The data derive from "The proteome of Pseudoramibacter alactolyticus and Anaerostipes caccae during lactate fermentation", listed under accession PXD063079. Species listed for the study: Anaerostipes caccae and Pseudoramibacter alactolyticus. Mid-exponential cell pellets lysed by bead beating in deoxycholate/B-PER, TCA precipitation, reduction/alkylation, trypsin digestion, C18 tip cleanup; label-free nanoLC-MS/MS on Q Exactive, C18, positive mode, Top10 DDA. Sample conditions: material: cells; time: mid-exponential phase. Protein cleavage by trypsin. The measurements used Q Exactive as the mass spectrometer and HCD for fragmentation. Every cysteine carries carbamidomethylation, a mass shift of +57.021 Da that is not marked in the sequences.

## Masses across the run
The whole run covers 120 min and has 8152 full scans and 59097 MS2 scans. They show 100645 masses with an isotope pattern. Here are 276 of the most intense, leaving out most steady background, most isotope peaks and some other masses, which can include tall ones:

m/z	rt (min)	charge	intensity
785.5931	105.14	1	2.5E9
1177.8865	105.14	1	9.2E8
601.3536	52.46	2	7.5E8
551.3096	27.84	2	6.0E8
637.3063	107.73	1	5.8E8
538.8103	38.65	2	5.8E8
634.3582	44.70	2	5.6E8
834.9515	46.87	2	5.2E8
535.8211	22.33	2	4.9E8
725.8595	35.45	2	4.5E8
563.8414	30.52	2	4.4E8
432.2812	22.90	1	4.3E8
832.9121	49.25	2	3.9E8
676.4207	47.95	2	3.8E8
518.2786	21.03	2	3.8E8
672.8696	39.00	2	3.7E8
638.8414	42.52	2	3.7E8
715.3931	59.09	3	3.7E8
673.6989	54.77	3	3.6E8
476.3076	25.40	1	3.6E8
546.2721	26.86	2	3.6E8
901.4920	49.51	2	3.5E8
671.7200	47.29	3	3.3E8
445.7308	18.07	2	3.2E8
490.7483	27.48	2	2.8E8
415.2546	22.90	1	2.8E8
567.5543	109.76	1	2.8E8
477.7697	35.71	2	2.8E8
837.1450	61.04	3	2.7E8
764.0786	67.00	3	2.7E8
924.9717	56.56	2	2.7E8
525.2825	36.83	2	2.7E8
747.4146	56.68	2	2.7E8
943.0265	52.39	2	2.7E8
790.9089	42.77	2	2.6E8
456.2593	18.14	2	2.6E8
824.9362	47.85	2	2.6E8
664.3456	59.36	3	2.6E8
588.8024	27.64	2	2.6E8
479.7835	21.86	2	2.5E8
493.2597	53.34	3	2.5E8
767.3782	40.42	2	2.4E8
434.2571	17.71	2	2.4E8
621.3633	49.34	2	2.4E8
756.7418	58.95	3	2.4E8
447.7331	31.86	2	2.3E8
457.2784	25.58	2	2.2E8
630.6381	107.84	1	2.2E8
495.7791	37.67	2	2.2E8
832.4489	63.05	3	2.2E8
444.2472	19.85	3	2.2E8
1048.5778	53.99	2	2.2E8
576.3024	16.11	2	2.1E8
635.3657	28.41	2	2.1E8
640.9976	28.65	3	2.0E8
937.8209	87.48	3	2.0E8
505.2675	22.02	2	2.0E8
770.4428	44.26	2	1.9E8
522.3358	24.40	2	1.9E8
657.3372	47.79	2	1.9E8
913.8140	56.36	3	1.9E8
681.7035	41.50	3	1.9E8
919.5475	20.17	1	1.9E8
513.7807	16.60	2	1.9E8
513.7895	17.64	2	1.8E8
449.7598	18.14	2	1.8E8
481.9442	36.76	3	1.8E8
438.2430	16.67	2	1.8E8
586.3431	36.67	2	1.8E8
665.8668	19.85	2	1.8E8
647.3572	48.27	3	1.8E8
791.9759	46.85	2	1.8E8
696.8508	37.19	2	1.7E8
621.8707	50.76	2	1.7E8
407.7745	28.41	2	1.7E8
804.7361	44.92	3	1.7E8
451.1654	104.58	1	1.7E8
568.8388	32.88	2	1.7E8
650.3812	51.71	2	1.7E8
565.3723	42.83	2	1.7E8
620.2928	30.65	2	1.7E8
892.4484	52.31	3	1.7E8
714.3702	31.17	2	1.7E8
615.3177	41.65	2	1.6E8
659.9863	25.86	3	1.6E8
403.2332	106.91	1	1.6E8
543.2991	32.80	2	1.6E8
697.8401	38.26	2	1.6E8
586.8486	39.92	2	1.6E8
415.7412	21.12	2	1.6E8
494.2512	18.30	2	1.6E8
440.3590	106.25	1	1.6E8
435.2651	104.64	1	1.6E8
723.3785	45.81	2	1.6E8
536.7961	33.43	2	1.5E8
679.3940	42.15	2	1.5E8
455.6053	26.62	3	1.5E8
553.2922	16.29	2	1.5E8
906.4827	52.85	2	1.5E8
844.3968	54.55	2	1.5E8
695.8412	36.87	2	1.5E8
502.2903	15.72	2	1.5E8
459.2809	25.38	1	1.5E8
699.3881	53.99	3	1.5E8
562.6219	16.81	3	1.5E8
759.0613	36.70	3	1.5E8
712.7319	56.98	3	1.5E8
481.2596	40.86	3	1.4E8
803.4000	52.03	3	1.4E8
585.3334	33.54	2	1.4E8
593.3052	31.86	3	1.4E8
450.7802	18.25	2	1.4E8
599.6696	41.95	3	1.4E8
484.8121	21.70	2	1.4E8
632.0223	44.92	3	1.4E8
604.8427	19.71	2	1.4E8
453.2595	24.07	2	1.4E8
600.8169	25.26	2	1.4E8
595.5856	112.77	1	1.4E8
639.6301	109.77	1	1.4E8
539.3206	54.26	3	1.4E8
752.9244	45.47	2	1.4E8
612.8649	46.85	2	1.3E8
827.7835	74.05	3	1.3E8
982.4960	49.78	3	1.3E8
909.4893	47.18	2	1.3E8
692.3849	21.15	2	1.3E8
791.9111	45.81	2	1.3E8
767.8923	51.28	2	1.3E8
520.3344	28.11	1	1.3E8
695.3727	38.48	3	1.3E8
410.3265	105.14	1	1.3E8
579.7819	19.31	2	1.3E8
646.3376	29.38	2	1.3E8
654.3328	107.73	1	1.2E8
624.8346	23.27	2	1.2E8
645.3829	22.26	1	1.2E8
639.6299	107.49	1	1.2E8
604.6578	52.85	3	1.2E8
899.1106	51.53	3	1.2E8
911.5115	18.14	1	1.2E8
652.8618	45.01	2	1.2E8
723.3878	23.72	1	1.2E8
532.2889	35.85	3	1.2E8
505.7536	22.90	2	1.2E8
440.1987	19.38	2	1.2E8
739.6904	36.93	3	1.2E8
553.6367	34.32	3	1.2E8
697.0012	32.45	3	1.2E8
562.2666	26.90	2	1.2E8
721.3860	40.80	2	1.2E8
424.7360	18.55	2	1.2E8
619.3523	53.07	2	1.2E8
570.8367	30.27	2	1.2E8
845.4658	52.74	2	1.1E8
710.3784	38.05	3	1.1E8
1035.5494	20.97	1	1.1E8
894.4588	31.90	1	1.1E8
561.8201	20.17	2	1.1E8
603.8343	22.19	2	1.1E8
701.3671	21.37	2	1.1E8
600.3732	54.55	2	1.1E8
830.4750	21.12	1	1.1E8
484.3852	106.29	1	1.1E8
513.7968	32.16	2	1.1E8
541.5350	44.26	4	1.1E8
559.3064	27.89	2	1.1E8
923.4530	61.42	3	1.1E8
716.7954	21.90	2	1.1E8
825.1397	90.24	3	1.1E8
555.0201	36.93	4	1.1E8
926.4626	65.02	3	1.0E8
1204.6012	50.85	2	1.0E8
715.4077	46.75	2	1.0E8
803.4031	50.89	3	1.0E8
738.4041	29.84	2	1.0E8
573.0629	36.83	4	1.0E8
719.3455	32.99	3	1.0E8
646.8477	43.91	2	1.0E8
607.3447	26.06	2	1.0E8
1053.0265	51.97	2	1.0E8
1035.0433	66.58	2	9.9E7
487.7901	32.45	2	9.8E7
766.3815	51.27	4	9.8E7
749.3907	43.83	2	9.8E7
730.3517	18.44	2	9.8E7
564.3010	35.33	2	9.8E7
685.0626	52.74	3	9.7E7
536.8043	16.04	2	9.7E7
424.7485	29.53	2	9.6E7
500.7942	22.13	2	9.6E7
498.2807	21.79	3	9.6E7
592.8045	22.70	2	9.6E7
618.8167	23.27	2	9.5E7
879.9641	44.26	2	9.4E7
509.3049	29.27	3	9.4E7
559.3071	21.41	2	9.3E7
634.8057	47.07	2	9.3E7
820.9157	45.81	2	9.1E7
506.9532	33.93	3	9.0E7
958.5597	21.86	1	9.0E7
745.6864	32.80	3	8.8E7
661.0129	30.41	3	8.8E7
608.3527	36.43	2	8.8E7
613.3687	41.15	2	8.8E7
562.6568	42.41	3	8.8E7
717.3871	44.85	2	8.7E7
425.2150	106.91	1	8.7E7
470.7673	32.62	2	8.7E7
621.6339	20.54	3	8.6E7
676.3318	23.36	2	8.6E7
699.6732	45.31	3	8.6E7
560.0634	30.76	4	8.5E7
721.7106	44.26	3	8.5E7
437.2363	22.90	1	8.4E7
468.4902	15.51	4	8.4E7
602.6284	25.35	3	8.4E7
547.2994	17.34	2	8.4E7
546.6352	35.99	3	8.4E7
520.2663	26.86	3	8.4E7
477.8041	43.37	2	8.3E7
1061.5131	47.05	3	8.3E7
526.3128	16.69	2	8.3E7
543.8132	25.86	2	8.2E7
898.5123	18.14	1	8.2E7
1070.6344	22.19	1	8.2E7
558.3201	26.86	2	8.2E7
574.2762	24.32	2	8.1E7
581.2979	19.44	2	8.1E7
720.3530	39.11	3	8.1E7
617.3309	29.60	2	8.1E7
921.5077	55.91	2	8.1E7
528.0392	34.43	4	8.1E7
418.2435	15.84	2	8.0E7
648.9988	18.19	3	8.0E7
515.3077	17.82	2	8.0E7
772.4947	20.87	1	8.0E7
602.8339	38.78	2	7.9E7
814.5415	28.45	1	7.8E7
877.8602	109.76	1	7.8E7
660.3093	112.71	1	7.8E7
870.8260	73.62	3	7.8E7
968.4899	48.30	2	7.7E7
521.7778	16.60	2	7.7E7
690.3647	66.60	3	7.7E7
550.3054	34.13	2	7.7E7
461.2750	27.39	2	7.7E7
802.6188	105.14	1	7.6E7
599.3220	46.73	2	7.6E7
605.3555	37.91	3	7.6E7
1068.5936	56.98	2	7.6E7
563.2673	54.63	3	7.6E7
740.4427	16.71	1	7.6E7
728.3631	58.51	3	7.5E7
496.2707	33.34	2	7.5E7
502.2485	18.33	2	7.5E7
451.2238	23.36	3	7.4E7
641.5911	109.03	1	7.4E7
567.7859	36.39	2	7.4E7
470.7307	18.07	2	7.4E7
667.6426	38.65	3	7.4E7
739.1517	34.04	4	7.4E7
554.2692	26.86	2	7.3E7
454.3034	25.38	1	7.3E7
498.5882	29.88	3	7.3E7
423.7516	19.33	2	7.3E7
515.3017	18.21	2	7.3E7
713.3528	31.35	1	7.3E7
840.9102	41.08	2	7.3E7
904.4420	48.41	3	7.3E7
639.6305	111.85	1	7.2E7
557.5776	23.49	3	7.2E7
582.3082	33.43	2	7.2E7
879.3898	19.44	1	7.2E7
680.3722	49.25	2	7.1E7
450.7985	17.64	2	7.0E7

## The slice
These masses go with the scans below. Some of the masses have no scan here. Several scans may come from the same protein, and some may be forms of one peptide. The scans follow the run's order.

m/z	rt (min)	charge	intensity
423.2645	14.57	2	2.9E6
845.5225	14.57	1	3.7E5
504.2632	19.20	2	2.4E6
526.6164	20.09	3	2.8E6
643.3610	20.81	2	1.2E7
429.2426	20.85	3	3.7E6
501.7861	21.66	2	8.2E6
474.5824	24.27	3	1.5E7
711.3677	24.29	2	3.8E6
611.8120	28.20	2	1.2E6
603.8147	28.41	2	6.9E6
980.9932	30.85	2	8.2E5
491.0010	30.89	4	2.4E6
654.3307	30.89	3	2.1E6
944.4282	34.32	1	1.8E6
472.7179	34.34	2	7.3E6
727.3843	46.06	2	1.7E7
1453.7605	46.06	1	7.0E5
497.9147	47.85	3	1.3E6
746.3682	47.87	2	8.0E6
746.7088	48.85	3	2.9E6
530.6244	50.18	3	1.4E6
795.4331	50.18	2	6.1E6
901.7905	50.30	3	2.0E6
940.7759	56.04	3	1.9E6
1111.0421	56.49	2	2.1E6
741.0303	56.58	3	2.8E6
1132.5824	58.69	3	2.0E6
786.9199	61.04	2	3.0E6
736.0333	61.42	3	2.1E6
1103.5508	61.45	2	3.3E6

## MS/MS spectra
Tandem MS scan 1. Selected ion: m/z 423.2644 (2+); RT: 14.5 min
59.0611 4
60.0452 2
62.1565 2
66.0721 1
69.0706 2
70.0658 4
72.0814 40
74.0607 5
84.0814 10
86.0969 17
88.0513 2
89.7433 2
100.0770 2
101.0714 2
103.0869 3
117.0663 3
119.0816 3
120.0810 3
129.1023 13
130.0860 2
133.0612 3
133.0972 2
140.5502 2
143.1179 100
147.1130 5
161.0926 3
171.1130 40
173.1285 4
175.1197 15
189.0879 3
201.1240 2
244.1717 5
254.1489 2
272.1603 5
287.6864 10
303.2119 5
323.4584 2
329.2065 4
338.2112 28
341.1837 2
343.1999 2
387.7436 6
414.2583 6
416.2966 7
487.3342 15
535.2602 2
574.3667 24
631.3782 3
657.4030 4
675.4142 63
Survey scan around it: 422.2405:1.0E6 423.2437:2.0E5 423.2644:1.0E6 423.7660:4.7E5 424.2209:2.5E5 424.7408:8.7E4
Sequence: AVTSAIKR
Confidence: 99%
Source protein: Small ribosomal subunit protein bS18 (rpsR, B0MFQ9, Anaerostipes caccae)
Assignments: imm. S 60.0452; imm. V 72.0814; imm. T 74.0607; imm. K-NH3 84.0814; imm. L/I 86.0969; a2 143.1179; int(TS-CO) 161.0926; b2 171.1130; int(VT-CO) 173.1285; y1 175.1197; int(TS) 189.0879; int(VT) 201.1240; y4²⁺ 244.1717; b3-H2O 254.1489; b3 272.1603; y5²⁺ 287.6864; y2 303.2119; y6-H2O²⁺ 329.2065; y6²⁺ 338.2112; b4-H2O 341.1837; y7²⁺ 387.7436; prec-H2O²⁺ 414.2583; y3 416.2966; y4 487.3342; y5 574.3667; y6-H2O 657.4030; y6 675.4142

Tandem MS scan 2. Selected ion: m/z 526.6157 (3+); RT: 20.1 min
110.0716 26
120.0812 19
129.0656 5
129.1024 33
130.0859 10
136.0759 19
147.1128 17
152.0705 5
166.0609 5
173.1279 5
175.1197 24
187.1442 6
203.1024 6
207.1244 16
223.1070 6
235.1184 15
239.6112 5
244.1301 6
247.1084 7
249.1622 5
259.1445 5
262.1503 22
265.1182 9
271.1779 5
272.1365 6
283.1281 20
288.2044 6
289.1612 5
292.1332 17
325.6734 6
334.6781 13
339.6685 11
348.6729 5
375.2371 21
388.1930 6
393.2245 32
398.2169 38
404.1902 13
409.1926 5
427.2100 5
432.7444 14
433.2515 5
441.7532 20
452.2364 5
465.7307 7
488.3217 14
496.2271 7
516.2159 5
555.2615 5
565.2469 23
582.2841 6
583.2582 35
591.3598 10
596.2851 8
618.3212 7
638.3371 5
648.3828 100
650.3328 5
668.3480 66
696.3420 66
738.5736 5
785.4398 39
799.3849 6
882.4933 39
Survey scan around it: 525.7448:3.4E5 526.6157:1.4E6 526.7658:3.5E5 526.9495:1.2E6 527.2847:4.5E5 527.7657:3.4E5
Sequence: RDHSSIPHGGFVLR
Confidence: 99%
Source protein: Meso-diaminopimelate D-dehydrogenase (ANACAC_02722, B0MGK4, Anaerostipes caccae)
Assignments: imm. H 110.0716; imm. F 120.0812; y1 175.1197; int(PH-CO) 207.1244; int(PH) 235.1184; b4-H2O²⁺ 239.6112; y2-NH3 271.1779; b2 272.1365; b5-H2O²⁺ 283.1281; y2 288.2044; b5²⁺ 292.1332; b6-H2O²⁺ 339.6685; b6²⁺ 348.6729; b7-H2O²⁺ 388.1930; y7²⁺ 393.2245; b3 409.1926; y8²⁺ 441.7532; b8²⁺ 465.7307; b4 496.2271; a5 555.2615; b5-H2O 565.2469; b5 583.2582; y5 591.3598; b11²⁺ 596.2851; y6 648.3828; a6 668.3480; b6 696.3420; y7 785.4398; y8 882.4933

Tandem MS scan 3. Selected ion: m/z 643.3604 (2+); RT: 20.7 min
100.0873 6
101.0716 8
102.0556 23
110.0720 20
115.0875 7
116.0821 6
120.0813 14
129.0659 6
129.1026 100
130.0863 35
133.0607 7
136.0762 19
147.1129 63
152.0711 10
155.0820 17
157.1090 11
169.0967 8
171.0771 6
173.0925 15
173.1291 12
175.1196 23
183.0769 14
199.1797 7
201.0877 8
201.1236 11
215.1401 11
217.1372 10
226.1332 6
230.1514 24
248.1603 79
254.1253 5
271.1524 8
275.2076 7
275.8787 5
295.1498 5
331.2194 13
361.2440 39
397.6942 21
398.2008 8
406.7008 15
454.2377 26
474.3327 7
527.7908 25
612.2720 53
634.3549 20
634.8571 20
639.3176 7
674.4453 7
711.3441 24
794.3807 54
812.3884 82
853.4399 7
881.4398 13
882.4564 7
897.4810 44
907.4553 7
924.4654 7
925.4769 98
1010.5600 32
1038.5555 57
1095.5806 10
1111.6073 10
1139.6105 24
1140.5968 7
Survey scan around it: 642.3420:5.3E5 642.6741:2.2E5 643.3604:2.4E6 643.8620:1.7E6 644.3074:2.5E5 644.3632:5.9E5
Sequence: RNPEDVTILTK
Confidence: 99%
Source protein: Meso-diaminopimelate D-dehydrogenase (ANACAC_02722, B0MGK4, Anaerostipes caccae)
Assignments: imm. E 102.0556; y1-H2O 129.1026; y1-NH3 130.0863; y1 147.1129; int(VT-CO) 173.1291; int(VT) 201.1236; int(TI) 215.1401; y2-H2O 230.1514; y2 248.1603; b2-NH3 254.1253; b2 271.1524; y3 361.2440; b7-H2O²⁺ 397.6942; b7²⁺ 406.7008; b8-H2O²⁺ 454.2377; y4 474.3327; b5 612.2720; prec-H2O²⁺ 634.3549; prec-NH3²⁺ 634.8571; y6 674.4453; b6 711.3441; b7-H2O 794.3807; b7 812.3884; a8 897.4810; b8-H2O 907.4553; b8 925.4769; a9 1010.5600; b9 1038.5555; y10-H2O 1111.6073; b10 1139.6105

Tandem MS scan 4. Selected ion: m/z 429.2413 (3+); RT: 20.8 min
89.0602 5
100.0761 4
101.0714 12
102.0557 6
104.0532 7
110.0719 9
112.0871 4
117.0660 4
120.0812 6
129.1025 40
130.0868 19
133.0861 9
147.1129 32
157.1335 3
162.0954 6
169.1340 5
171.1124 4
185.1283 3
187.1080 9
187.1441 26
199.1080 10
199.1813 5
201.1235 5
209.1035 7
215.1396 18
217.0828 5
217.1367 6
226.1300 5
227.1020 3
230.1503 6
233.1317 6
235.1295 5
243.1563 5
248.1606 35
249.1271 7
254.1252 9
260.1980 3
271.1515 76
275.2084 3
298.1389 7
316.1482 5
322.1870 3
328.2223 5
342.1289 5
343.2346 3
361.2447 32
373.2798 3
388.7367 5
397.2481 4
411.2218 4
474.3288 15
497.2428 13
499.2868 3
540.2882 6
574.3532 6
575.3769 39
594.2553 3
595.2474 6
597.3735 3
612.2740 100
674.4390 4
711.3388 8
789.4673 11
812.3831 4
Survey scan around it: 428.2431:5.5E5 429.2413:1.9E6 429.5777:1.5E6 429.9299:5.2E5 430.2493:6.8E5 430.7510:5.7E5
Same neutral mass as scan 3, at another charge and at about the same time. Recurring here: scan 3's b5, b6, b7, y1, y2, y3, y4 and y6.
Sequence: RNPEDVTILTK
Confidence: 99%
Source protein: Meso-diaminopimelate D-dehydrogenase (ANACAC_02722, B0MGK4, Anaerostipes caccae)
Assignments: imm. E 102.0557; imm. R-NH3 112.0871; y1-H2O 129.1025; y1-NH3 130.0868; y1 147.1129; int(TI-CO) 187.1441; int(PE-CO) 199.1080; int(VT) 201.1235; int(TI) 215.1396; int(PE) 227.1020; y2-H2O 230.1503; a2 243.1563; y2 248.1606; b4²⁺ 249.1271; b2-NH3 254.1252; b2 271.1515; int(DVT-H2O) 298.1389; int(DVT) 316.1482; int(TIL) 328.2223; int(PED) 342.1289; y3-H2O 343.2346; y3 361.2447; y4 474.3288; b4 497.2428; y9-H2O²⁺ 499.2868; y5 575.3769; b5-NH3 595.2474; b5 612.2740; y6 674.4390; b6 711.3388; y7 789.4673; b7 812.3831

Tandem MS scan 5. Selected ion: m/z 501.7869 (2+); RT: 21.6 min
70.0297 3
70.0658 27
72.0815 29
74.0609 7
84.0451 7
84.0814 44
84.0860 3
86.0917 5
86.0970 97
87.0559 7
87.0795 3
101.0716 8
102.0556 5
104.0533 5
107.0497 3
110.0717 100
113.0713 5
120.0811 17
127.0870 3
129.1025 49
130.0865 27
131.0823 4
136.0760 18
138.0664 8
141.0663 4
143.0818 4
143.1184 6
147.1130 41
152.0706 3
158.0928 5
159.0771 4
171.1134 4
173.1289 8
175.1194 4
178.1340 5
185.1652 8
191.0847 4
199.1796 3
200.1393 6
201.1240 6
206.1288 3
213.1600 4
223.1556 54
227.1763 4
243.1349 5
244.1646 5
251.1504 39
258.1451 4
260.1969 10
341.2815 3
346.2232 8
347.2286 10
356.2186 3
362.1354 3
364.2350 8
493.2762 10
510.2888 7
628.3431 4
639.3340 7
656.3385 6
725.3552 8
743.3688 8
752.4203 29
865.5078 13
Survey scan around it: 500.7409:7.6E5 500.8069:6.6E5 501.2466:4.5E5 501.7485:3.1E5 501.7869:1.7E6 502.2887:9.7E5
Sequence: HLIEYSLK
Confidence: 99%
Source protein: Meso-diaminopimelate D-dehydrogenase (ANACAC_02722, B0MGK4, Anaerostipes caccae)
Assignments: imm. E-H2O 84.0451; imm. K-NH3 84.0814; imm. L/I 86.0970; imm. E 102.0556; imm. H 110.0717; y1-H2O 129.1025; y1-NH3 130.0865; imm. Y 136.0760; y1 147.1130; int(SL-CO) 173.1289; int(LI-CO) 199.1796; int(SL) 201.1240; a2 223.1556; int(LI) 227.1763; int(IE) 243.1349; b2 251.1504; y2 260.1969; b3-H2O 346.2232; y3 347.2286; int(LIE) 356.2186; b3 364.2350; b4 493.2762; y4 510.2888; a5 628.3431; y5 639.3340; b5 656.3385; b6-H2O 725.3552; b6 743.3688; y6 752.4203; y7 865.5078

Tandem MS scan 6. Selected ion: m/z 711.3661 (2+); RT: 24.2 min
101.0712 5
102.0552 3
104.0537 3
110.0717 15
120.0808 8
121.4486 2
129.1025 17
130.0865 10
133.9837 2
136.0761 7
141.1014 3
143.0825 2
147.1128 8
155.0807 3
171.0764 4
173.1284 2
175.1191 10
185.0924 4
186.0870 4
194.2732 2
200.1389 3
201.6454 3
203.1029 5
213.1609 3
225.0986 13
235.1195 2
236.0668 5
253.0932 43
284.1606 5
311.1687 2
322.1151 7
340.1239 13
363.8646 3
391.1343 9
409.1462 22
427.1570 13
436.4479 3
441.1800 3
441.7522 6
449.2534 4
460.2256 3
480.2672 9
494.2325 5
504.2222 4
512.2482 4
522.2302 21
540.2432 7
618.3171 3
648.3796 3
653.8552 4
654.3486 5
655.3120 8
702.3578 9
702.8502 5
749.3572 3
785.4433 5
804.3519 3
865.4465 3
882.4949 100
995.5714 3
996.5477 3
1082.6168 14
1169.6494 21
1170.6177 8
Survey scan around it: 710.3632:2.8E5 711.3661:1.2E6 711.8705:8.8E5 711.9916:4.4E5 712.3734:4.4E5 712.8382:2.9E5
Compared with scan 2, this peptide measures about 156.11 Da lighter. Recurring here: scan 2's y1, y6, y7, y8 and y8²⁺. Shifted by that mass: that scan's b4 to 340.1239 (b3 here), b5 to 427.1570 (b4 here), b6 to 540.2432 (b5 here).
Sequence: DHSSIPHGGFVLR
Confidence: 90%
Source protein: Meso-diaminopimelate D-dehydrogenase (ANACAC_02722, B0MGK4, Anaerostipes caccae)
Assignments: imm. H 110.0717; imm. F 120.0808; y1 175.1191; int(VL) 213.1609; a2 225.0986; int(PH) 235.1195; b2 253.0932; b3-H2O 322.1151; b3 340.1239; b4-H2O 409.1462; b4 427.1570; y8²⁺ 441.7522; a5 512.2482; b5-H2O 522.2302; b5 540.2432; y6 648.3796; y12²⁺ 653.8552; prec-H2O²⁺ 702.3578; prec-NH3²⁺ 702.8502; y7 785.4433; y8 882.4949; y9 995.5714; y10 1082.6168; y11 1169.6494

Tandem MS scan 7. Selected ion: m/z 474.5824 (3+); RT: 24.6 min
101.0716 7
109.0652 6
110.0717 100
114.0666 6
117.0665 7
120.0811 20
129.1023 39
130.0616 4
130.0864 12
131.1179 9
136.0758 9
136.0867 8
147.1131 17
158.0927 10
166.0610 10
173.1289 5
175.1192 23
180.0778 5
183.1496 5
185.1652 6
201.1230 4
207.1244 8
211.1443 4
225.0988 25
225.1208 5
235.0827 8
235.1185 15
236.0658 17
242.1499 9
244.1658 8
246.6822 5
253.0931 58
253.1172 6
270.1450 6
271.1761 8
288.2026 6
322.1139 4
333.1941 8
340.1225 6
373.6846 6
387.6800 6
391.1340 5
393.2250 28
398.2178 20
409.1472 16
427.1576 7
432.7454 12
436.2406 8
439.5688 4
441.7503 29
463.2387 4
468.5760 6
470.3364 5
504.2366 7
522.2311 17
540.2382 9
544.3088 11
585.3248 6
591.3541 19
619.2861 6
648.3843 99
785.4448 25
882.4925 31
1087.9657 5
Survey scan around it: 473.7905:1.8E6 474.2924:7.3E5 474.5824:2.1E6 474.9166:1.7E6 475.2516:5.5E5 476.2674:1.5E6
The same neutral mass as scan 6, at another charge and at about the same time. The peaks in common include that scan's b3, b4, b5, y1, y6, y7, y8 and y8²⁺.
Sequence: DHSSIPHGGFVLR
Confidence: 99%
Source protein: Meso-diaminopimelate D-dehydrogenase (ANACAC_02722, B0MGK4, Anaerostipes caccae)
Assignments: imm. H 110.0717; imm. F 120.0811; y1-NH3 158.0927; int(SI-CO) 173.1289; y1 175.1192; int(IP-CO) 183.1496; int(SI) 201.1230; int(PH-CO) 207.1244; int(IP) 211.1443; a2 225.0988; b2-H2O 235.0827; int(PH) 235.1185; b2 253.0931; y2-NH3 271.1761; y2 288.2026; b3-H2O 322.1139; b3 340.1225; b7²⁺ 387.6800; y7²⁺ 393.2250; b4-H2O 409.1472; b4 427.1576; y12³⁺ 436.2406; y8²⁺ 441.7503; prec-H2O³⁺ 468.5760; b5-H2O 522.2311; b5 540.2382; y11²⁺ 585.3248; y5 591.3541; b6-H2O 619.2861; y6 648.3843; y7 785.4448; y8 882.4925

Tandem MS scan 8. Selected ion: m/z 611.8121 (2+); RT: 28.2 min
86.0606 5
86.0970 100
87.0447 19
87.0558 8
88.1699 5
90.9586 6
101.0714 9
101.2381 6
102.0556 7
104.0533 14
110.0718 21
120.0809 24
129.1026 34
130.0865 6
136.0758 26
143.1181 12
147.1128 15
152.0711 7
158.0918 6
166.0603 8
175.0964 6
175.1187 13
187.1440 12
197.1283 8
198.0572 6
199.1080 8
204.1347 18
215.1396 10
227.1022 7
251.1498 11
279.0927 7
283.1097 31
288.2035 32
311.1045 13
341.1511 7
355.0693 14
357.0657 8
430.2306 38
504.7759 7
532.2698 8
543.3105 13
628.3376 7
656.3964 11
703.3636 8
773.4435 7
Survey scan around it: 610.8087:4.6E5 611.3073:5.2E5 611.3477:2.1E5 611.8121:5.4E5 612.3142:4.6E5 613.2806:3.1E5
Sequence: M(+15.99)YANAILPEGK
Confidence: 99%
Source protein: Meso-diaminopimelate D-dehydrogenase (ANACAC_02722, B0MGK4, Anaerostipes caccae)
Assignments: imm. L/I 86.0970; imm. N 87.0558; imm. E 102.0556; imm. M 104.0533; y1-H2O 129.1026; y1-NH3 130.0865; imm. Y 136.0758; y1 147.1128; int(PE-CO) 199.1080; y2 204.1347; int(PE) 227.1022; a2 283.1097; b2 311.1045; y4 430.2306; y5 543.3105; y6 656.3964

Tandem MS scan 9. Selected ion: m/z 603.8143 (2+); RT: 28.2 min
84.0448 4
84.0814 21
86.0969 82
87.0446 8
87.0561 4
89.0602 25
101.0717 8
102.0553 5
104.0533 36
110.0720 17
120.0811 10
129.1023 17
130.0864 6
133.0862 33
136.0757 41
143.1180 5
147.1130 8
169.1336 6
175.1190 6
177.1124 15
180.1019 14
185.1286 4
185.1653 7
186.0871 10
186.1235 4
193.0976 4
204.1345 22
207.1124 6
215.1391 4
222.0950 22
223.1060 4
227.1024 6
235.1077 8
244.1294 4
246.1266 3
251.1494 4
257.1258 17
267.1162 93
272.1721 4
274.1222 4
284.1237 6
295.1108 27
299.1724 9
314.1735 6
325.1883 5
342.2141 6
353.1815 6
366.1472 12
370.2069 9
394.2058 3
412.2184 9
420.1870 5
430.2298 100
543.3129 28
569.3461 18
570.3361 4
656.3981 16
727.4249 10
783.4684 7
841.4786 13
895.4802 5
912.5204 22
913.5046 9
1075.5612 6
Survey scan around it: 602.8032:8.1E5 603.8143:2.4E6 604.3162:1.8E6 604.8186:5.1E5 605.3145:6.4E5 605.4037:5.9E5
Compared with scan 8, the neutral mass is about 16.00 Da lighter. Recurring here: that scan's y1, y2, y4, y5 and y6. Shifted by that mass: that scan's b2 to 295.1108.
Sequence: MYANAILPEGK
Confidence: 99%
Source protein: Meso-diaminopimelate D-dehydrogenase (ANACAC_02722, B0MGK4, Anaerostipes caccae)
Assignments: imm. E-H2O 84.0448; imm. K-NH3 84.0814; imm. L/I 86.0969; imm. N 87.0561; imm. E 102.0553; imm. M 104.0533; y1-H2O 129.1023; y1-NH3 130.0864; imm. Y 136.0757; y1 147.1130; int(AI) 185.1286; int(AN) 186.0871; y2-H2O 186.1235; y2 204.1345; int(YA-CO) 207.1124; int(PE) 227.1024; int(YA) 235.1077; int(ANA) 257.1258; a2 267.1162; int(PEG) 284.1237; b2 295.1108; int(NAI) 299.1724; b3 366.1472; int(ANAI) 370.2069; y4-H2O 412.2184; int(YANA) 420.1870; y4 430.2298; y5 543.3129; y6 656.3981; y8 841.4786; y9-NH3 895.4802; y9 912.5204

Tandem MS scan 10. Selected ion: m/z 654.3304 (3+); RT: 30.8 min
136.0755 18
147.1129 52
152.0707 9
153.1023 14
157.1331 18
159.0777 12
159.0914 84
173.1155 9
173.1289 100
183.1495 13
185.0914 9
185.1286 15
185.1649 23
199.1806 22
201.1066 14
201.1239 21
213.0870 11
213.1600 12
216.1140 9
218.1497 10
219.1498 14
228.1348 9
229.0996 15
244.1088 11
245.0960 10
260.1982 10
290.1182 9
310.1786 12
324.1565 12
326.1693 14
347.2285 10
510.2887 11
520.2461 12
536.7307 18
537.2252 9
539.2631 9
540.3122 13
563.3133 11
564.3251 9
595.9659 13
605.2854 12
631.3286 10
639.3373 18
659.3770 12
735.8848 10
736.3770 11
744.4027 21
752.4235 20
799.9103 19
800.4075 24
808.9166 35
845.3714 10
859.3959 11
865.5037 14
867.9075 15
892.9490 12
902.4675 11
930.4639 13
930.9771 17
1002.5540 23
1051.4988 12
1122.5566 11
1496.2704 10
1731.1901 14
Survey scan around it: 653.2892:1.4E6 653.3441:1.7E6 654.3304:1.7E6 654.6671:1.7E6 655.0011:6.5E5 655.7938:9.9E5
Compared with scan 5, this peptide measures about 958.41 Da heavier. Recurring here: scan 5's y1, y2, y3, y4, y5, y6 and y7.
Sequence: TGWENENKHLIEYSLK
Confidence: 99%
Source protein: Meso-diaminopimelate D-dehydrogenase (ANACAC_02722, B0MGK4, Anaerostipes caccae)
Assignments: imm. Y 136.0755; y1 147.1129; b2 159.0777; imm. W 159.0914; y2 260.1982; y3 347.2285; y4 510.2887; b10²⁺ 605.2854; y5 639.3373; y12-NH3²⁺ 735.8848; y12²⁺ 744.4027; y6 752.4235; y13-H2O²⁺ 799.9103; y13-NH3²⁺ 800.4075; y13²⁺ 808.9166; y7 865.5037; y14-H2O²⁺ 892.9490; y15²⁺ 930.4639; y8 1002.5540

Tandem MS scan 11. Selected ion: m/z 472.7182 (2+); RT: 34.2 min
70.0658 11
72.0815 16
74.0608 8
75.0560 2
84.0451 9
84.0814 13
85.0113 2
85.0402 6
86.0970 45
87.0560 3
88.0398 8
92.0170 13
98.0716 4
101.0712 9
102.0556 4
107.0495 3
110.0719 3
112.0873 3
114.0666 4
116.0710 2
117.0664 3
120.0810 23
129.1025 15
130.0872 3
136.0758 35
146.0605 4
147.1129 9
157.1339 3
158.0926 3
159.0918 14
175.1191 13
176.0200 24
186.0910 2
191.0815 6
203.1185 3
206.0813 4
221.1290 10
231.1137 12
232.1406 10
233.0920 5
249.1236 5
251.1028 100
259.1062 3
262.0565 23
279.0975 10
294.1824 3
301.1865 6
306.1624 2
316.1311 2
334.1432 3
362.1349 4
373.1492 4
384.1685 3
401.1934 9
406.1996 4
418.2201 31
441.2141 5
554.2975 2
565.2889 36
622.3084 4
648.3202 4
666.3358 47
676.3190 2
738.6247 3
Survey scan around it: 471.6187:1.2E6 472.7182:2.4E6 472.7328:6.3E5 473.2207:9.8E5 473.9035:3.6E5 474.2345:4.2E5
Sequence: DYTFWGR
Confidence: 99%
Source protein: Meso-diaminopimelate D-dehydrogenase (ANACAC_02722, B0MGK4, Anaerostipes caccae)
Assignments: imm. T 74.0608; a1 88.0398; imm. R-NH3 112.0873; imm. F 120.0810; imm. Y 136.0758; y1-NH3 158.0926; imm. W 159.0918; y1 175.1191; int(TF-CO) 221.1290; int(TF-H2O) 231.1137; y2 232.1406; int(TF) 249.1236; a2 251.1028; b2 279.0975; b3-H2O 362.1349; y3-NH3 401.1934; y6-H2O²⁺ 406.1996; y3 418.2201; y4 565.2889; y5-H2O 648.3202; y5 666.3358

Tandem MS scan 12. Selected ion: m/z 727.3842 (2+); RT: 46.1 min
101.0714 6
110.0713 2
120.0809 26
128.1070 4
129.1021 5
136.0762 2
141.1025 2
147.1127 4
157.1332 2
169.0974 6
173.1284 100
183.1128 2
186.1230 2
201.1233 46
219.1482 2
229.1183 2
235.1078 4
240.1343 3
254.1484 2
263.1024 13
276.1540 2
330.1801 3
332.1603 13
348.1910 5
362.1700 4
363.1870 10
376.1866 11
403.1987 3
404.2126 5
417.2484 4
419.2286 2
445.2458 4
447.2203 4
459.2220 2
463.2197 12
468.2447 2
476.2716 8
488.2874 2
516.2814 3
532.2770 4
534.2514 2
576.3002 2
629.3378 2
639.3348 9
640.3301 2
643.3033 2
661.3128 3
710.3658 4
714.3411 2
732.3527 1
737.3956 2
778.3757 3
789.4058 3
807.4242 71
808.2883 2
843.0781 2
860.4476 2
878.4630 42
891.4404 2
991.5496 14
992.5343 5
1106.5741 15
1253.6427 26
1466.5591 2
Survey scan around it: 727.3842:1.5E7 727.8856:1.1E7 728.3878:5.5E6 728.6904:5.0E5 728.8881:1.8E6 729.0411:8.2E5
Sequence: TVFDIAPAYLSEK
Confidence: 99%
Source protein: Meso-diaminopimelate D-dehydrogenase (ANACAC_02722, B0MGK4, Anaerostipes caccae)
Assignments: imm. F 120.0809; y1-H2O 129.1021; imm. Y 136.0762; int(AP-CO) 141.1025; y1 147.1127; int(AP) 169.0974; a2 173.1284; b2-H2O 183.1128; b2 201.1233; int(DI) 229.1183; int(AY) 235.1078; int(APA) 240.1343; int(FD) 263.1024; y2 276.1540; b3-H2O 330.1801; int(PAY) 332.1603; b3 348.1910; int(VFD) 362.1700; y3 363.1870; int(FDI) 376.1866; int(APAY) 403.1987; y7²⁺ 404.2126; int(PAYL) 445.2458; int(FDIA) 447.2203; b4 463.2197; y4 476.2716; int(PAYLS) 532.2770; b5 576.3002; y5 639.3348; y6 710.3658; y7-H2O 789.4058; y7 807.4242; y8-H2O 860.4476; y8 878.4630; y9 991.5496; y10 1106.5741; y11 1253.6427

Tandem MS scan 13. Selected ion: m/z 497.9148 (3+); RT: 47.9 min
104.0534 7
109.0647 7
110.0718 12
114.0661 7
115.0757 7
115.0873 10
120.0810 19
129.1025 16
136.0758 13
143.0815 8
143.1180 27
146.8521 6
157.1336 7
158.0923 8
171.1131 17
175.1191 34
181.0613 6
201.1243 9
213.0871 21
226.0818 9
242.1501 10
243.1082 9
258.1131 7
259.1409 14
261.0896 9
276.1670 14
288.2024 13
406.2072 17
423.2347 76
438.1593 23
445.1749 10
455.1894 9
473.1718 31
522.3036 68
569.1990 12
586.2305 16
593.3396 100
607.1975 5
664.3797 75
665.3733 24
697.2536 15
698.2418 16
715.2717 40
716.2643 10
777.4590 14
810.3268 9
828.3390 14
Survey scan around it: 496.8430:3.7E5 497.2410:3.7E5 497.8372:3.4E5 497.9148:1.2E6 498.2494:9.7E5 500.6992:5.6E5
Sequence: QNPDMELAAVFTR
Confidence: 99%
Source protein: Meso-diaminopimelate D-dehydrogenase (ANACAC_02722, B0MGK4, Anaerostipes caccae)
Assignments: imm. M 104.0534; int(AA-CO) 115.0873; imm. F 120.0810; int(AA) 143.0815; int(AV-CO) 143.1180; y1-NH3 158.0923; int(AV) 171.1131; y1 175.1191; int(PD) 213.0871; b2-NH3 226.0818; int(AAV) 242.1501; b2 243.1082; y2-NH3 259.1409; int(ME) 261.0896; y2 276.1670; y3-NH3 406.2072; y3 423.2347; b4-NH3 438.1593; b4 455.1894; int(PDME) 473.1718; y4 522.3036; b5-NH3 569.1990; b5 586.2305; y5 593.3396; y6 664.3797; b6-H2O 697.2536; b6-NH3 698.2418; b6 715.2717; y7 777.4590

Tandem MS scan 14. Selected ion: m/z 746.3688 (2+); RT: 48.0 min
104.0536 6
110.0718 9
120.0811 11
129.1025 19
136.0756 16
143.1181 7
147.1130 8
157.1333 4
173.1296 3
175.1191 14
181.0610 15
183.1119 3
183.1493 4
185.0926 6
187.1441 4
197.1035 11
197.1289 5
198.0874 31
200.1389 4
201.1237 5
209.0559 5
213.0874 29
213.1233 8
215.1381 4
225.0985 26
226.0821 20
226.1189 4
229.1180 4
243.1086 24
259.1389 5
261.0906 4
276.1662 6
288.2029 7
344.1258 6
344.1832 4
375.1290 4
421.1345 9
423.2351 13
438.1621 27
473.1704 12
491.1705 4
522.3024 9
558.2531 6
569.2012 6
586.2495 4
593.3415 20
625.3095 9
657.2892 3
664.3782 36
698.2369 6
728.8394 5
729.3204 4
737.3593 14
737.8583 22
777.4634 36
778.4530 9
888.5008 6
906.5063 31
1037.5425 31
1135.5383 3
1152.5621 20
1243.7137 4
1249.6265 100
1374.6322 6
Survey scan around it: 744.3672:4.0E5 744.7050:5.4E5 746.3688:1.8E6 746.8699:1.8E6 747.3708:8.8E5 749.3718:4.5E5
Same neutral mass as scan 13, in a different charge state and at about the same time. Recurring here: that scan's b2, y1, y2, y3, y4, y5, y6 and y7.
Sequence: QNPDMELAAVFTR
Confidence: 99%
Source protein: Meso-diaminopimelate D-dehydrogenase (ANACAC_02722, B0MGK4, Anaerostipes caccae)
Assignments: imm. M 104.0536; imm. F 120.0811; y1 175.1191; int(PD-CO) 185.0926; int(PD) 213.0874; b2-H2O 225.0985; b2-NH3 226.0821; b2 243.1086; y2-NH3 259.1389; int(ME) 261.0906; y2 276.1662; int(PDM) 344.1258; y3 423.2351; b4-NH3 438.1621; int(PDME) 473.1704; y4 522.3024; b5-NH3 569.2012; y5 593.3415; y11²⁺ 625.3095; int(PDMELA) 657.2892; y6 664.3782; b6-NH3 698.2369; prec-H2O²⁺ 737.3593; prec-NH3²⁺ 737.8583; y7 777.4634; y8-H2O 888.5008; y8 906.5063; y9 1037.5425; y10-NH3 1135.5383; y10 1152.5621; y11 1249.6265

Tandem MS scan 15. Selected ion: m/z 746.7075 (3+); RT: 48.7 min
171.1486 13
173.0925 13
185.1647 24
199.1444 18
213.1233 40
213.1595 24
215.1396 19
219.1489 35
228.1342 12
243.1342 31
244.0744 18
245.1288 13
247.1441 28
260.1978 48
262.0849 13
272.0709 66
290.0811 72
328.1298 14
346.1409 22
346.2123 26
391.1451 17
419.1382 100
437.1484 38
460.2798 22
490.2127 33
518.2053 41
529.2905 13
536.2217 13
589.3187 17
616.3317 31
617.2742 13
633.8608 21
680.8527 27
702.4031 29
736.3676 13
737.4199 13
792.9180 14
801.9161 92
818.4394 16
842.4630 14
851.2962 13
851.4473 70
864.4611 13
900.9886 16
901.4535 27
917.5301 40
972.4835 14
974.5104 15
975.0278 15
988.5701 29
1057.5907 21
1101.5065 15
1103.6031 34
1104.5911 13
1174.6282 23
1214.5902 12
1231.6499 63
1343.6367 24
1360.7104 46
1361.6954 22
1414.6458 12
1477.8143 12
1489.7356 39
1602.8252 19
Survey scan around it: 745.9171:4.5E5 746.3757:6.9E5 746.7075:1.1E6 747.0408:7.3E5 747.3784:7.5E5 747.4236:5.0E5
Sequence: ECFVVLEEGADASKIEAEIK via the M+1 peak
Confidence: 99%
Source protein: Meso-diaminopimelate D-dehydrogenase (ANACAC_02722, B0MGK4, Anaerostipes caccae)
Assignments: int(VV-CO) 171.1486; int(VL-CO) 185.1647; int(VV) 199.1444; int(VL) 213.1595; int(LE-CO) 215.1396; int(FV-CO) 219.1489; int(LE) 243.1342; int(FV) 247.1441; y2 260.1978; a2 262.0849; b2-H2O 272.0709; b2 290.0811; int(FVV) 346.2123; b3-H2O 419.1382; b3 437.1484; y4 460.2798; b4-H2O 518.2053; b4 536.2217; y5 589.3187; y12²⁺ 616.3317; b5-H2O 617.2742; y13²⁺ 680.8527; y6 702.4031; y14-H2O²⁺ 736.3676; y15-H2O²⁺ 792.9180; y15²⁺ 801.9161; y16²⁺ 851.4473; y17²⁺ 900.9886; y8 917.5301; y18²⁺ 974.5104; y9 988.5701; y10 1103.6031; y11 1174.6282; y12 1231.6499; y13 1360.7104; y14 1489.7356; y15 1602.8252

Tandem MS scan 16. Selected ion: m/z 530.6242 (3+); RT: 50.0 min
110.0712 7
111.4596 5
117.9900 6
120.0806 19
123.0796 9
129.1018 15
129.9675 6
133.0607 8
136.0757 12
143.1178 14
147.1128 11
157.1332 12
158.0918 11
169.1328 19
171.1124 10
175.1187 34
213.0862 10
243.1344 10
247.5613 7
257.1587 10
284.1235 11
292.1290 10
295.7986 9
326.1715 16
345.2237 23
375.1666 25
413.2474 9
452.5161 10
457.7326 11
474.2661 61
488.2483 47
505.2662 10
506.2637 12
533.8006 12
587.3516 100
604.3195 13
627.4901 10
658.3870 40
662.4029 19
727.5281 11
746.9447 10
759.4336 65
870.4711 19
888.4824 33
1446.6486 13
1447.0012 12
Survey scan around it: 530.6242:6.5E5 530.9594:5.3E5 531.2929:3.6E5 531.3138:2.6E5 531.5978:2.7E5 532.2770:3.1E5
Sequence: QYTIPVETALEAVR
Confidence: 99%
Source protein: Meso-diaminopimelate D-dehydrogenase (ANACAC_02722, B0MGK4, Anaerostipes caccae)
Assignments: imm. Y 136.0757; int(AV-CO) 143.1178; y1-NH3 158.0918; int(AV) 171.1124; y1 175.1187; int(LE) 243.1344; y2-NH3 257.1587; b2 292.1290; int(PVE) 326.1715; y3 345.2237; b3-H2O 375.1666; y4 474.2661; b4-H2O 488.2483; b4 506.2637; y10-H2O²⁺ 533.8006; y5 587.3516; y6 658.3870; y7 759.4336; y8-H2O 870.4711; y8 888.4824

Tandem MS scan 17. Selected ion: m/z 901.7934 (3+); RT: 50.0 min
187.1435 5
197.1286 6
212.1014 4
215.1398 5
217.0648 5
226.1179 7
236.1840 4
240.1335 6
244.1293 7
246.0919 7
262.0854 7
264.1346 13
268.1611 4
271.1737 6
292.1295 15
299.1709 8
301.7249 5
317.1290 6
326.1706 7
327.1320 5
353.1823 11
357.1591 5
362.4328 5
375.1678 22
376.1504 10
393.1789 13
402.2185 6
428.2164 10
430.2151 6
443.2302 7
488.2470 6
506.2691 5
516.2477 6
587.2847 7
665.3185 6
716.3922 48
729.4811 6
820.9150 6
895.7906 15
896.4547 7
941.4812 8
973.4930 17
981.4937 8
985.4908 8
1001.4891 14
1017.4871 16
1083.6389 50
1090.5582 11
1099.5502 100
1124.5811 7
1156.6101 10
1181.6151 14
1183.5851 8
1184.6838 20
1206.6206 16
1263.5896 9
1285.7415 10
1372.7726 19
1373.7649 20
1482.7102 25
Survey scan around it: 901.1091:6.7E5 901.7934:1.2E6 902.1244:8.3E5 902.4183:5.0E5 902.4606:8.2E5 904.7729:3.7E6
Sequence: QYTIPVETALEAVRN(+0.98)GEDPELTTR
Confidence: 85%
Close rivals: other (confidence 15%)
Source protein: Meso-diaminopimelate D-dehydrogenase (ANACAC_02722, B0MGK4, Anaerostipes caccae)
Assignments: int(TI-CO) 187.1435; int(PV) 197.1286; int(TI) 215.1398; a2 264.1346; b2 292.1295; int(PVE) 326.1706; b3-H2O 375.1678; b3-NH3 376.1504; b3 393.1789; b4-H2O 488.2470; b4 506.2691; y6 716.3922; prec-H2O³⁺ 895.7906; b9-H2O 985.4908; y18²⁺ 1001.4891; y9 1017.4871; y20-H2O²⁺ 1090.5582; y20²⁺ 1099.5502; y22²⁺ 1206.6206

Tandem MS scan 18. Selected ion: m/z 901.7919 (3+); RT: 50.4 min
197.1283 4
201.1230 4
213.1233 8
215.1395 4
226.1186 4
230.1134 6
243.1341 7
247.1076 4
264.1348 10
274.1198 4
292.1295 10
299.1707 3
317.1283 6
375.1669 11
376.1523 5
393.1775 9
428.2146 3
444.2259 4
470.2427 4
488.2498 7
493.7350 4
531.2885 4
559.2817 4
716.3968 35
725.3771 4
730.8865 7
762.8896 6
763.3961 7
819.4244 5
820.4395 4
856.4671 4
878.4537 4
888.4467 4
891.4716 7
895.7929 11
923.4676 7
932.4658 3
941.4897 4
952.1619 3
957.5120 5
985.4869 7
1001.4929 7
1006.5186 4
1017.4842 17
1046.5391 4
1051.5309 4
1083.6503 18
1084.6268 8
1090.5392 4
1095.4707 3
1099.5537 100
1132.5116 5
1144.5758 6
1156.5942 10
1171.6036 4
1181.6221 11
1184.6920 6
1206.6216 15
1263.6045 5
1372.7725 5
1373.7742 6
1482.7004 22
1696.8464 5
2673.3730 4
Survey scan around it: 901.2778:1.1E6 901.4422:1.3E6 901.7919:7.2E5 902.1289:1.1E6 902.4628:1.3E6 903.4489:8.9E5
Same precursor as scan 17 and at about the same time. Recurring here: that scan's b2, b3, y6, y9, y18²⁺, y20²⁺ and y22²⁺.
Sequence: QYTIPVETALEAVRN(+0.98)GEDPELTTR
Confidence: 90%
Source protein: Meso-diaminopimelate D-dehydrogenase (ANACAC_02722, B0MGK4, Anaerostipes caccae)
Assignments: int(PV) 197.1283; int(TI) 215.1395; int(LE) 243.1341; a2 264.1348; b2-H2O 274.1198; b2 292.1295; b3-H2O 375.1669; b3-NH3 376.1523; b3 393.1775; b4-H2O 488.2498; y6 716.3968; prec-H2O³⁺ 895.7929; b8 932.4658; y18²⁺ 1001.4929; y9 1017.4842; y20-H2O²⁺ 1090.5392; y20²⁺ 1099.5537; y10 1132.5116; y22²⁺ 1206.6216

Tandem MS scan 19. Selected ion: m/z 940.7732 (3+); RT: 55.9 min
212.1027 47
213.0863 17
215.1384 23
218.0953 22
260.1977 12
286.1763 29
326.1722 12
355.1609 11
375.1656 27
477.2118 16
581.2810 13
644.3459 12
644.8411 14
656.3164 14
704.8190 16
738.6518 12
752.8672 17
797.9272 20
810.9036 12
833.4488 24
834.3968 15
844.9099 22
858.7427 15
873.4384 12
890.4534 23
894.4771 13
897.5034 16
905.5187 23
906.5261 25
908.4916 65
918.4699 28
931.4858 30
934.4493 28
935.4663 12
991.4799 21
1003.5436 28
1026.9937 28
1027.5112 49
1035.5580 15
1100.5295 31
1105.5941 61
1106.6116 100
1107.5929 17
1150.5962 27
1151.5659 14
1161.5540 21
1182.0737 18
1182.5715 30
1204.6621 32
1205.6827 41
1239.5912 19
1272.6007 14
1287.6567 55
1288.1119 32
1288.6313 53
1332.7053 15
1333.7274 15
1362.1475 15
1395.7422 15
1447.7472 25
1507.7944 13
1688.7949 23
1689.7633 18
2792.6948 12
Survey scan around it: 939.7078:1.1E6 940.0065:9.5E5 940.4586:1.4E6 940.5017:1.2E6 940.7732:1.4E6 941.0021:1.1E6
Sequence: NMPNYFADYDTTVHFISEEELKR via the M+1 peak
Confidence: 55%
Close rivals: NMPN(+0.98)YFADYDTTVHFISEEELKR (confidence 30%); other (confidence 15%)
Source protein: Meso-diaminopimelate D-dehydrogenase (ANACAC_02722, B0MGK4, Anaerostipes caccae)
Assignments for the leading candidate: a2 218.0953; y10²⁺ 644.3459; y21³⁺ 858.7427; y7-NH3 873.4384; y7 890.4534; prec-H2O³⁺ 934.4493; y16²⁺ 991.4799; y8 1003.5436; y17²⁺ 1026.9937; y18²⁺ 1100.5295; y9 1150.5962; y19²⁺ 1182.0737; y19²⁺+i 1182.5715; y10 1287.6567

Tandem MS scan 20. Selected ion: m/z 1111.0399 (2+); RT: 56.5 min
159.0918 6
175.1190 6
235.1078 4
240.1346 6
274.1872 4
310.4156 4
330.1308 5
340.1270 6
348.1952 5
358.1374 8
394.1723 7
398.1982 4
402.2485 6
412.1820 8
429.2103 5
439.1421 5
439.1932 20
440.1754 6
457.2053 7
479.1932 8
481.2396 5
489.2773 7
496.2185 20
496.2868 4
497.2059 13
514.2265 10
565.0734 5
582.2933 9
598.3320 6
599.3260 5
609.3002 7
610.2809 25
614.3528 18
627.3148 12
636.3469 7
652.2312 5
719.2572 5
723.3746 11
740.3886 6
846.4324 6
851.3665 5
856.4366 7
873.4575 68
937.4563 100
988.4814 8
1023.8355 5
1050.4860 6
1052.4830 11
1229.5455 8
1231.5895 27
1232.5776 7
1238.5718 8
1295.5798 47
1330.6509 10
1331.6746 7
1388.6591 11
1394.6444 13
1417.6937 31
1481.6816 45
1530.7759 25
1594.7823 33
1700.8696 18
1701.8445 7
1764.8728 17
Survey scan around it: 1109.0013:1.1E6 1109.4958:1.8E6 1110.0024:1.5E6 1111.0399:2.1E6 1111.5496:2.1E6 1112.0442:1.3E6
Sequence: EGGNVGIISVGWDPGM(+15.99)FSLNR
Confidence: 99%
Source protein: Meso-diaminopimelate D-dehydrogenase (ANACAC_02722, B0MGK4, Anaerostipes caccae)
Assignments: imm. W 159.0918; y1 175.1190; int(FS) 235.1078; b4-H2O 340.1270; b4 358.1374; y3 402.2485; a5 429.2103; b5-H2O 439.1932; b5-NH3 440.1754; b5 457.2053; y4 489.2773; b6-H2O 496.2185; b6-NH3 497.2059; b6 514.2265; b7-H2O 609.3002; b7-NH3 610.2809; b7 627.3148; y5 636.3469; b8-NH3 723.3746; b8 740.3886; y8-CH4SO 873.4575; y8 937.4563; y9-CH4SO 988.4814; y9 1052.4830; y11-CH4SO 1231.5895; y10 1238.5718; y11 1295.5798; y12-CH4SO 1330.6509; y12 1394.6444; y13-CH4SO 1417.6937; y13 1481.6816; y14-CH4SO 1530.7759; y14 1594.7823; y16-CH4SO 1700.8696; y16 1764.8728

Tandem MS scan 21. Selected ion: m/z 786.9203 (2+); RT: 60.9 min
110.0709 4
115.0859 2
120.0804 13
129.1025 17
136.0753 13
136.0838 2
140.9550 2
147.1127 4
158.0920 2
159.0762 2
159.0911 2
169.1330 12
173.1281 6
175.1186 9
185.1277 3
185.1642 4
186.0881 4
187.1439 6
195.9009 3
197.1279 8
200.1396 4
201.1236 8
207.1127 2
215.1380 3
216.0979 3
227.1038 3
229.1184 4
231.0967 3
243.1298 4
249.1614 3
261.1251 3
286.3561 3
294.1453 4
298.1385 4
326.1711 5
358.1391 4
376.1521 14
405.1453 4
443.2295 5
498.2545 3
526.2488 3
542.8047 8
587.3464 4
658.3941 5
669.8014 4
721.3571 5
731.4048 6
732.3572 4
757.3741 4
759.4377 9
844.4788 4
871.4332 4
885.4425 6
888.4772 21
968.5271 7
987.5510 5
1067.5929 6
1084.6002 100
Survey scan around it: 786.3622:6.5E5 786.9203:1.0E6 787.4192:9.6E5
Compared with scan 16, the neutral mass is about 17.02 Da lighter. Recurring here: that scan's y1, y5, y6, y7 and y8.
Sequence: (-17.03)-QYTIPVETALEAVR
Confidence: 99%
Source protein: Meso-diaminopimelate D-dehydrogenase (ANACAC_02722, B0MGK4, Anaerostipes caccae)
Assignments: imm. Y 136.0753; y1-NH3 158.0920; int(PV-CO) 169.1330; y1 175.1186; int(AL) 185.1277; int(TI-CO) 187.1439; int(PV) 197.1279; int(VE-CO) 201.1236; int(TI) 215.1380; int(VE) 229.1184; int(ET) 231.0967; int(PVE) 326.1711; b3-H2O 358.1391; b3 376.1521; int(PVETA) 498.2545; y10²⁺ 542.8047; y5 587.3464; y6 658.3941; y13²⁺ 731.4048; y7 759.4377; y8 888.4772; y9 987.5510; y10-NH3 1067.5929; y10 1084.6002

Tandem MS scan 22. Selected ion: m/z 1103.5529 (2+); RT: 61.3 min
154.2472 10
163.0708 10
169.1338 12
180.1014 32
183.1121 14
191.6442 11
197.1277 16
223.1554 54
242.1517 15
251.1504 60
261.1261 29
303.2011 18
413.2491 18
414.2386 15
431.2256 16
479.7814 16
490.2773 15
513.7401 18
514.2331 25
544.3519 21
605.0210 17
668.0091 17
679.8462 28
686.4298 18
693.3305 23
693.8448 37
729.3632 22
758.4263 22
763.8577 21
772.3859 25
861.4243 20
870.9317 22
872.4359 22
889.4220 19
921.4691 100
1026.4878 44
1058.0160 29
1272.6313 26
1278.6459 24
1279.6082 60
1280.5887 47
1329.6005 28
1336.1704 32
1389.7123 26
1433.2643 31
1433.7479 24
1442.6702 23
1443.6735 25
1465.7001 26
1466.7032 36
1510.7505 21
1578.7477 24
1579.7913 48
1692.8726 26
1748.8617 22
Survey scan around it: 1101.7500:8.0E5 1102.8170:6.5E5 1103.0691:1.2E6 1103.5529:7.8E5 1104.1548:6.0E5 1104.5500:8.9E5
Sequence: EGGNVGIISVGWDPGMFSLNR via the M+1 peak
Confidence: 50%
Close rivals: other (confidence 50%)
Source protein: Meso-diaminopimelate D-dehydrogenase (ANACAC_02722, B0MGK4, Anaerostipes caccae), if the peptide is right
Assignments: b6 514.2331; y8 921.4691; y11 1279.6082; y13 1465.7001; y13+i 1466.7032; y14 1578.7477; y16 1748.8617

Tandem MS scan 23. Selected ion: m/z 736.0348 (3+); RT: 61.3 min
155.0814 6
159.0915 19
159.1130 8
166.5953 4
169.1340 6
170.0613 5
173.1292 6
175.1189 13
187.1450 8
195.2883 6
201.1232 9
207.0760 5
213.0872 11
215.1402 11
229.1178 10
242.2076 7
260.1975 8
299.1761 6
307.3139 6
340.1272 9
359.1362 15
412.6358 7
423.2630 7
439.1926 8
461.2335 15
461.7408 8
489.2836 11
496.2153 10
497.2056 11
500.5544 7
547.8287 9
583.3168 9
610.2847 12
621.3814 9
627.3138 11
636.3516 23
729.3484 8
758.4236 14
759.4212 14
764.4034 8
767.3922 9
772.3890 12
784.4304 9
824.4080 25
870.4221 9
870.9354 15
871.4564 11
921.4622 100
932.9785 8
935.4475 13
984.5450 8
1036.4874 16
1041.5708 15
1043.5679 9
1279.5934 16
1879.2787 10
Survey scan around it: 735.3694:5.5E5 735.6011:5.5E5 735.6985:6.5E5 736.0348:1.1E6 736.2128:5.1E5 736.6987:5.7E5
Sequence: EGGNVGIISVGWDPGMFSLNR via the M+1 peak
Confidence: 90%
Source protein: Meso-diaminopimelate D-dehydrogenase (ANACAC_02722, B0MGK4, Anaerostipes caccae)
Assignments: int(PG) 155.0814; imm. W 159.0915; int(IS-CO) 173.1292; y1 175.1189; int(IS) 201.1232; int(DP) 213.0872; b4-H2O 340.1272; int(GWD) 359.1362; b5-H2O 439.1926; y8²⁺ 461.2335; y4 489.2836; b6-H2O 496.2153; b6-NH3 497.2056; b7-NH3 610.2847; b7 627.3138; y5 636.3516; y6 767.3922; y7 824.4080; y8 921.4622; y9 1036.4874; y11 1279.5934

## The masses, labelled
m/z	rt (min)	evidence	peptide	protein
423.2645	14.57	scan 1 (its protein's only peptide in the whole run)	AVTSAIKR	rpsR (rests on one peptide)
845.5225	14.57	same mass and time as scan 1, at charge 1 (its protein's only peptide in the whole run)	AVTSAIKR	rpsR (rests on one peptide)
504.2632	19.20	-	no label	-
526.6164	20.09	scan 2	RDHSSIPHGGFVLR	Meso-diaminopimelate D-dehydrogenase (B0MGK4)
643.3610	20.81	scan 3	RNPEDVTILTK	Meso-diaminopimelate D-dehydrogenase (B0MGK4)
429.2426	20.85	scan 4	RNPEDVTILTK	Meso-diaminopimelate D-dehydrogenase (B0MGK4)
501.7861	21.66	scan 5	HLIEYSLK	Meso-diaminopimelate D-dehydrogenase (B0MGK4)
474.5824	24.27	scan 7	DHSSIPHGGFVLR	Meso-diaminopimelate D-dehydrogenase (B0MGK4)
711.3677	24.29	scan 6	DHSSIPHGGFVLR	Meso-diaminopimelate D-dehydrogenase (B0MGK4)
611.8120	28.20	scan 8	M(+15.99)YANAILPEGK	Meso-diaminopimelate D-dehydrogenase (B0MGK4)
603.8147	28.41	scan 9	MYANAILPEGK	Meso-diaminopimelate D-dehydrogenase (B0MGK4)
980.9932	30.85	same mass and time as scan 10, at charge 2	TGWENENKHLIEYSLK	Meso-diaminopimelate D-dehydrogenase (B0MGK4)
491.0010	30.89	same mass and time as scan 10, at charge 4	TGWENENKHLIEYSLK	Meso-diaminopimelate D-dehydrogenase (B0MGK4)
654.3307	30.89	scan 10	TGWENENKHLIEYSLK	Meso-diaminopimelate D-dehydrogenase (B0MGK4)
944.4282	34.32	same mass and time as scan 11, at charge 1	DYTFWGR	Meso-diaminopimelate D-dehydrogenase (B0MGK4)
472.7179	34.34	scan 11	DYTFWGR	Meso-diaminopimelate D-dehydrogenase (B0MGK4)
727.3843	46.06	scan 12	TVFDIAPAYLSEK	Meso-diaminopimelate D-dehydrogenase (B0MGK4)
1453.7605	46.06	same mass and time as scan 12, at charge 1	TVFDIAPAYLSEK	Meso-diaminopimelate D-dehydrogenase (B0MGK4)
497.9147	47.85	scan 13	QNPDMELAAVFTR	Meso-diaminopimelate D-dehydrogenase (B0MGK4)
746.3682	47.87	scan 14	QNPDMELAAVFTR	Meso-diaminopimelate D-dehydrogenase (B0MGK4)
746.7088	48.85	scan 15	ECFVVLEEGADASKIEAEIK via the M+1 peak	Meso-diaminopimelate D-dehydrogenase (B0MGK4)
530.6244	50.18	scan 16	QYTIPVETALEAVR	Meso-diaminopimelate D-dehydrogenase (B0MGK4)
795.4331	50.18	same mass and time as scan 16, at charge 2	QYTIPVETALEAVR	Meso-diaminopimelate D-dehydrogenase (B0MGK4)
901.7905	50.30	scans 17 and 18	QYTIPVETALEAVRN(+0.98)GEDPELTTR	Meso-diaminopimelate D-dehydrogenase (B0MGK4)
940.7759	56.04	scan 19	NMPNYFADYDTTVHFISEEELKR via the M+1 peak (uncertain)	Meso-diaminopimelate D-dehydrogenase (B0MGK4)
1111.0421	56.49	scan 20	EGGNVGIISVGWDPGM(+15.99)FSLNR	Meso-diaminopimelate D-dehydrogenase (B0MGK4)
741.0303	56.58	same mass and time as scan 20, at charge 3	EGGNVGIISVGWDPGM(+15.99)FSLNR	Meso-diaminopimelate D-dehydrogenase (B0MGK4)
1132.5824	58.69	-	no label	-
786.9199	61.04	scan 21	(-17.03)-QYTIPVETALEAVR	Meso-diaminopimelate D-dehydrogenase (B0MGK4)
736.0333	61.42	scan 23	EGGNVGIISVGWDPGMFSLNR via the M+1 peak	Meso-diaminopimelate D-dehydrogenase (B0MGK4)
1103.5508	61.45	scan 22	EGGNVGIISVGWDPGMFSLNR via the M+1 peak (uncertain)	Meso-diaminopimelate D-dehydrogenase (B0MGK4), if the peptide is right

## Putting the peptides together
- Scans 2, 3, 4, 5, 6, 7, 8, 9, 10, 11, 12, 13, 14, 15, 16, 17, 18, 19, 20, 21 and 23: 14 peptides of Meso-diaminopimelate D-dehydrogenase (ANACAC_02722, B0MGK4, Anaerostipes caccae). These scans cover residues 23-46, 112-150, 171-194, 200-255, 259-274 and 306-318 of its 328 residues. Scan 22 may belong here too.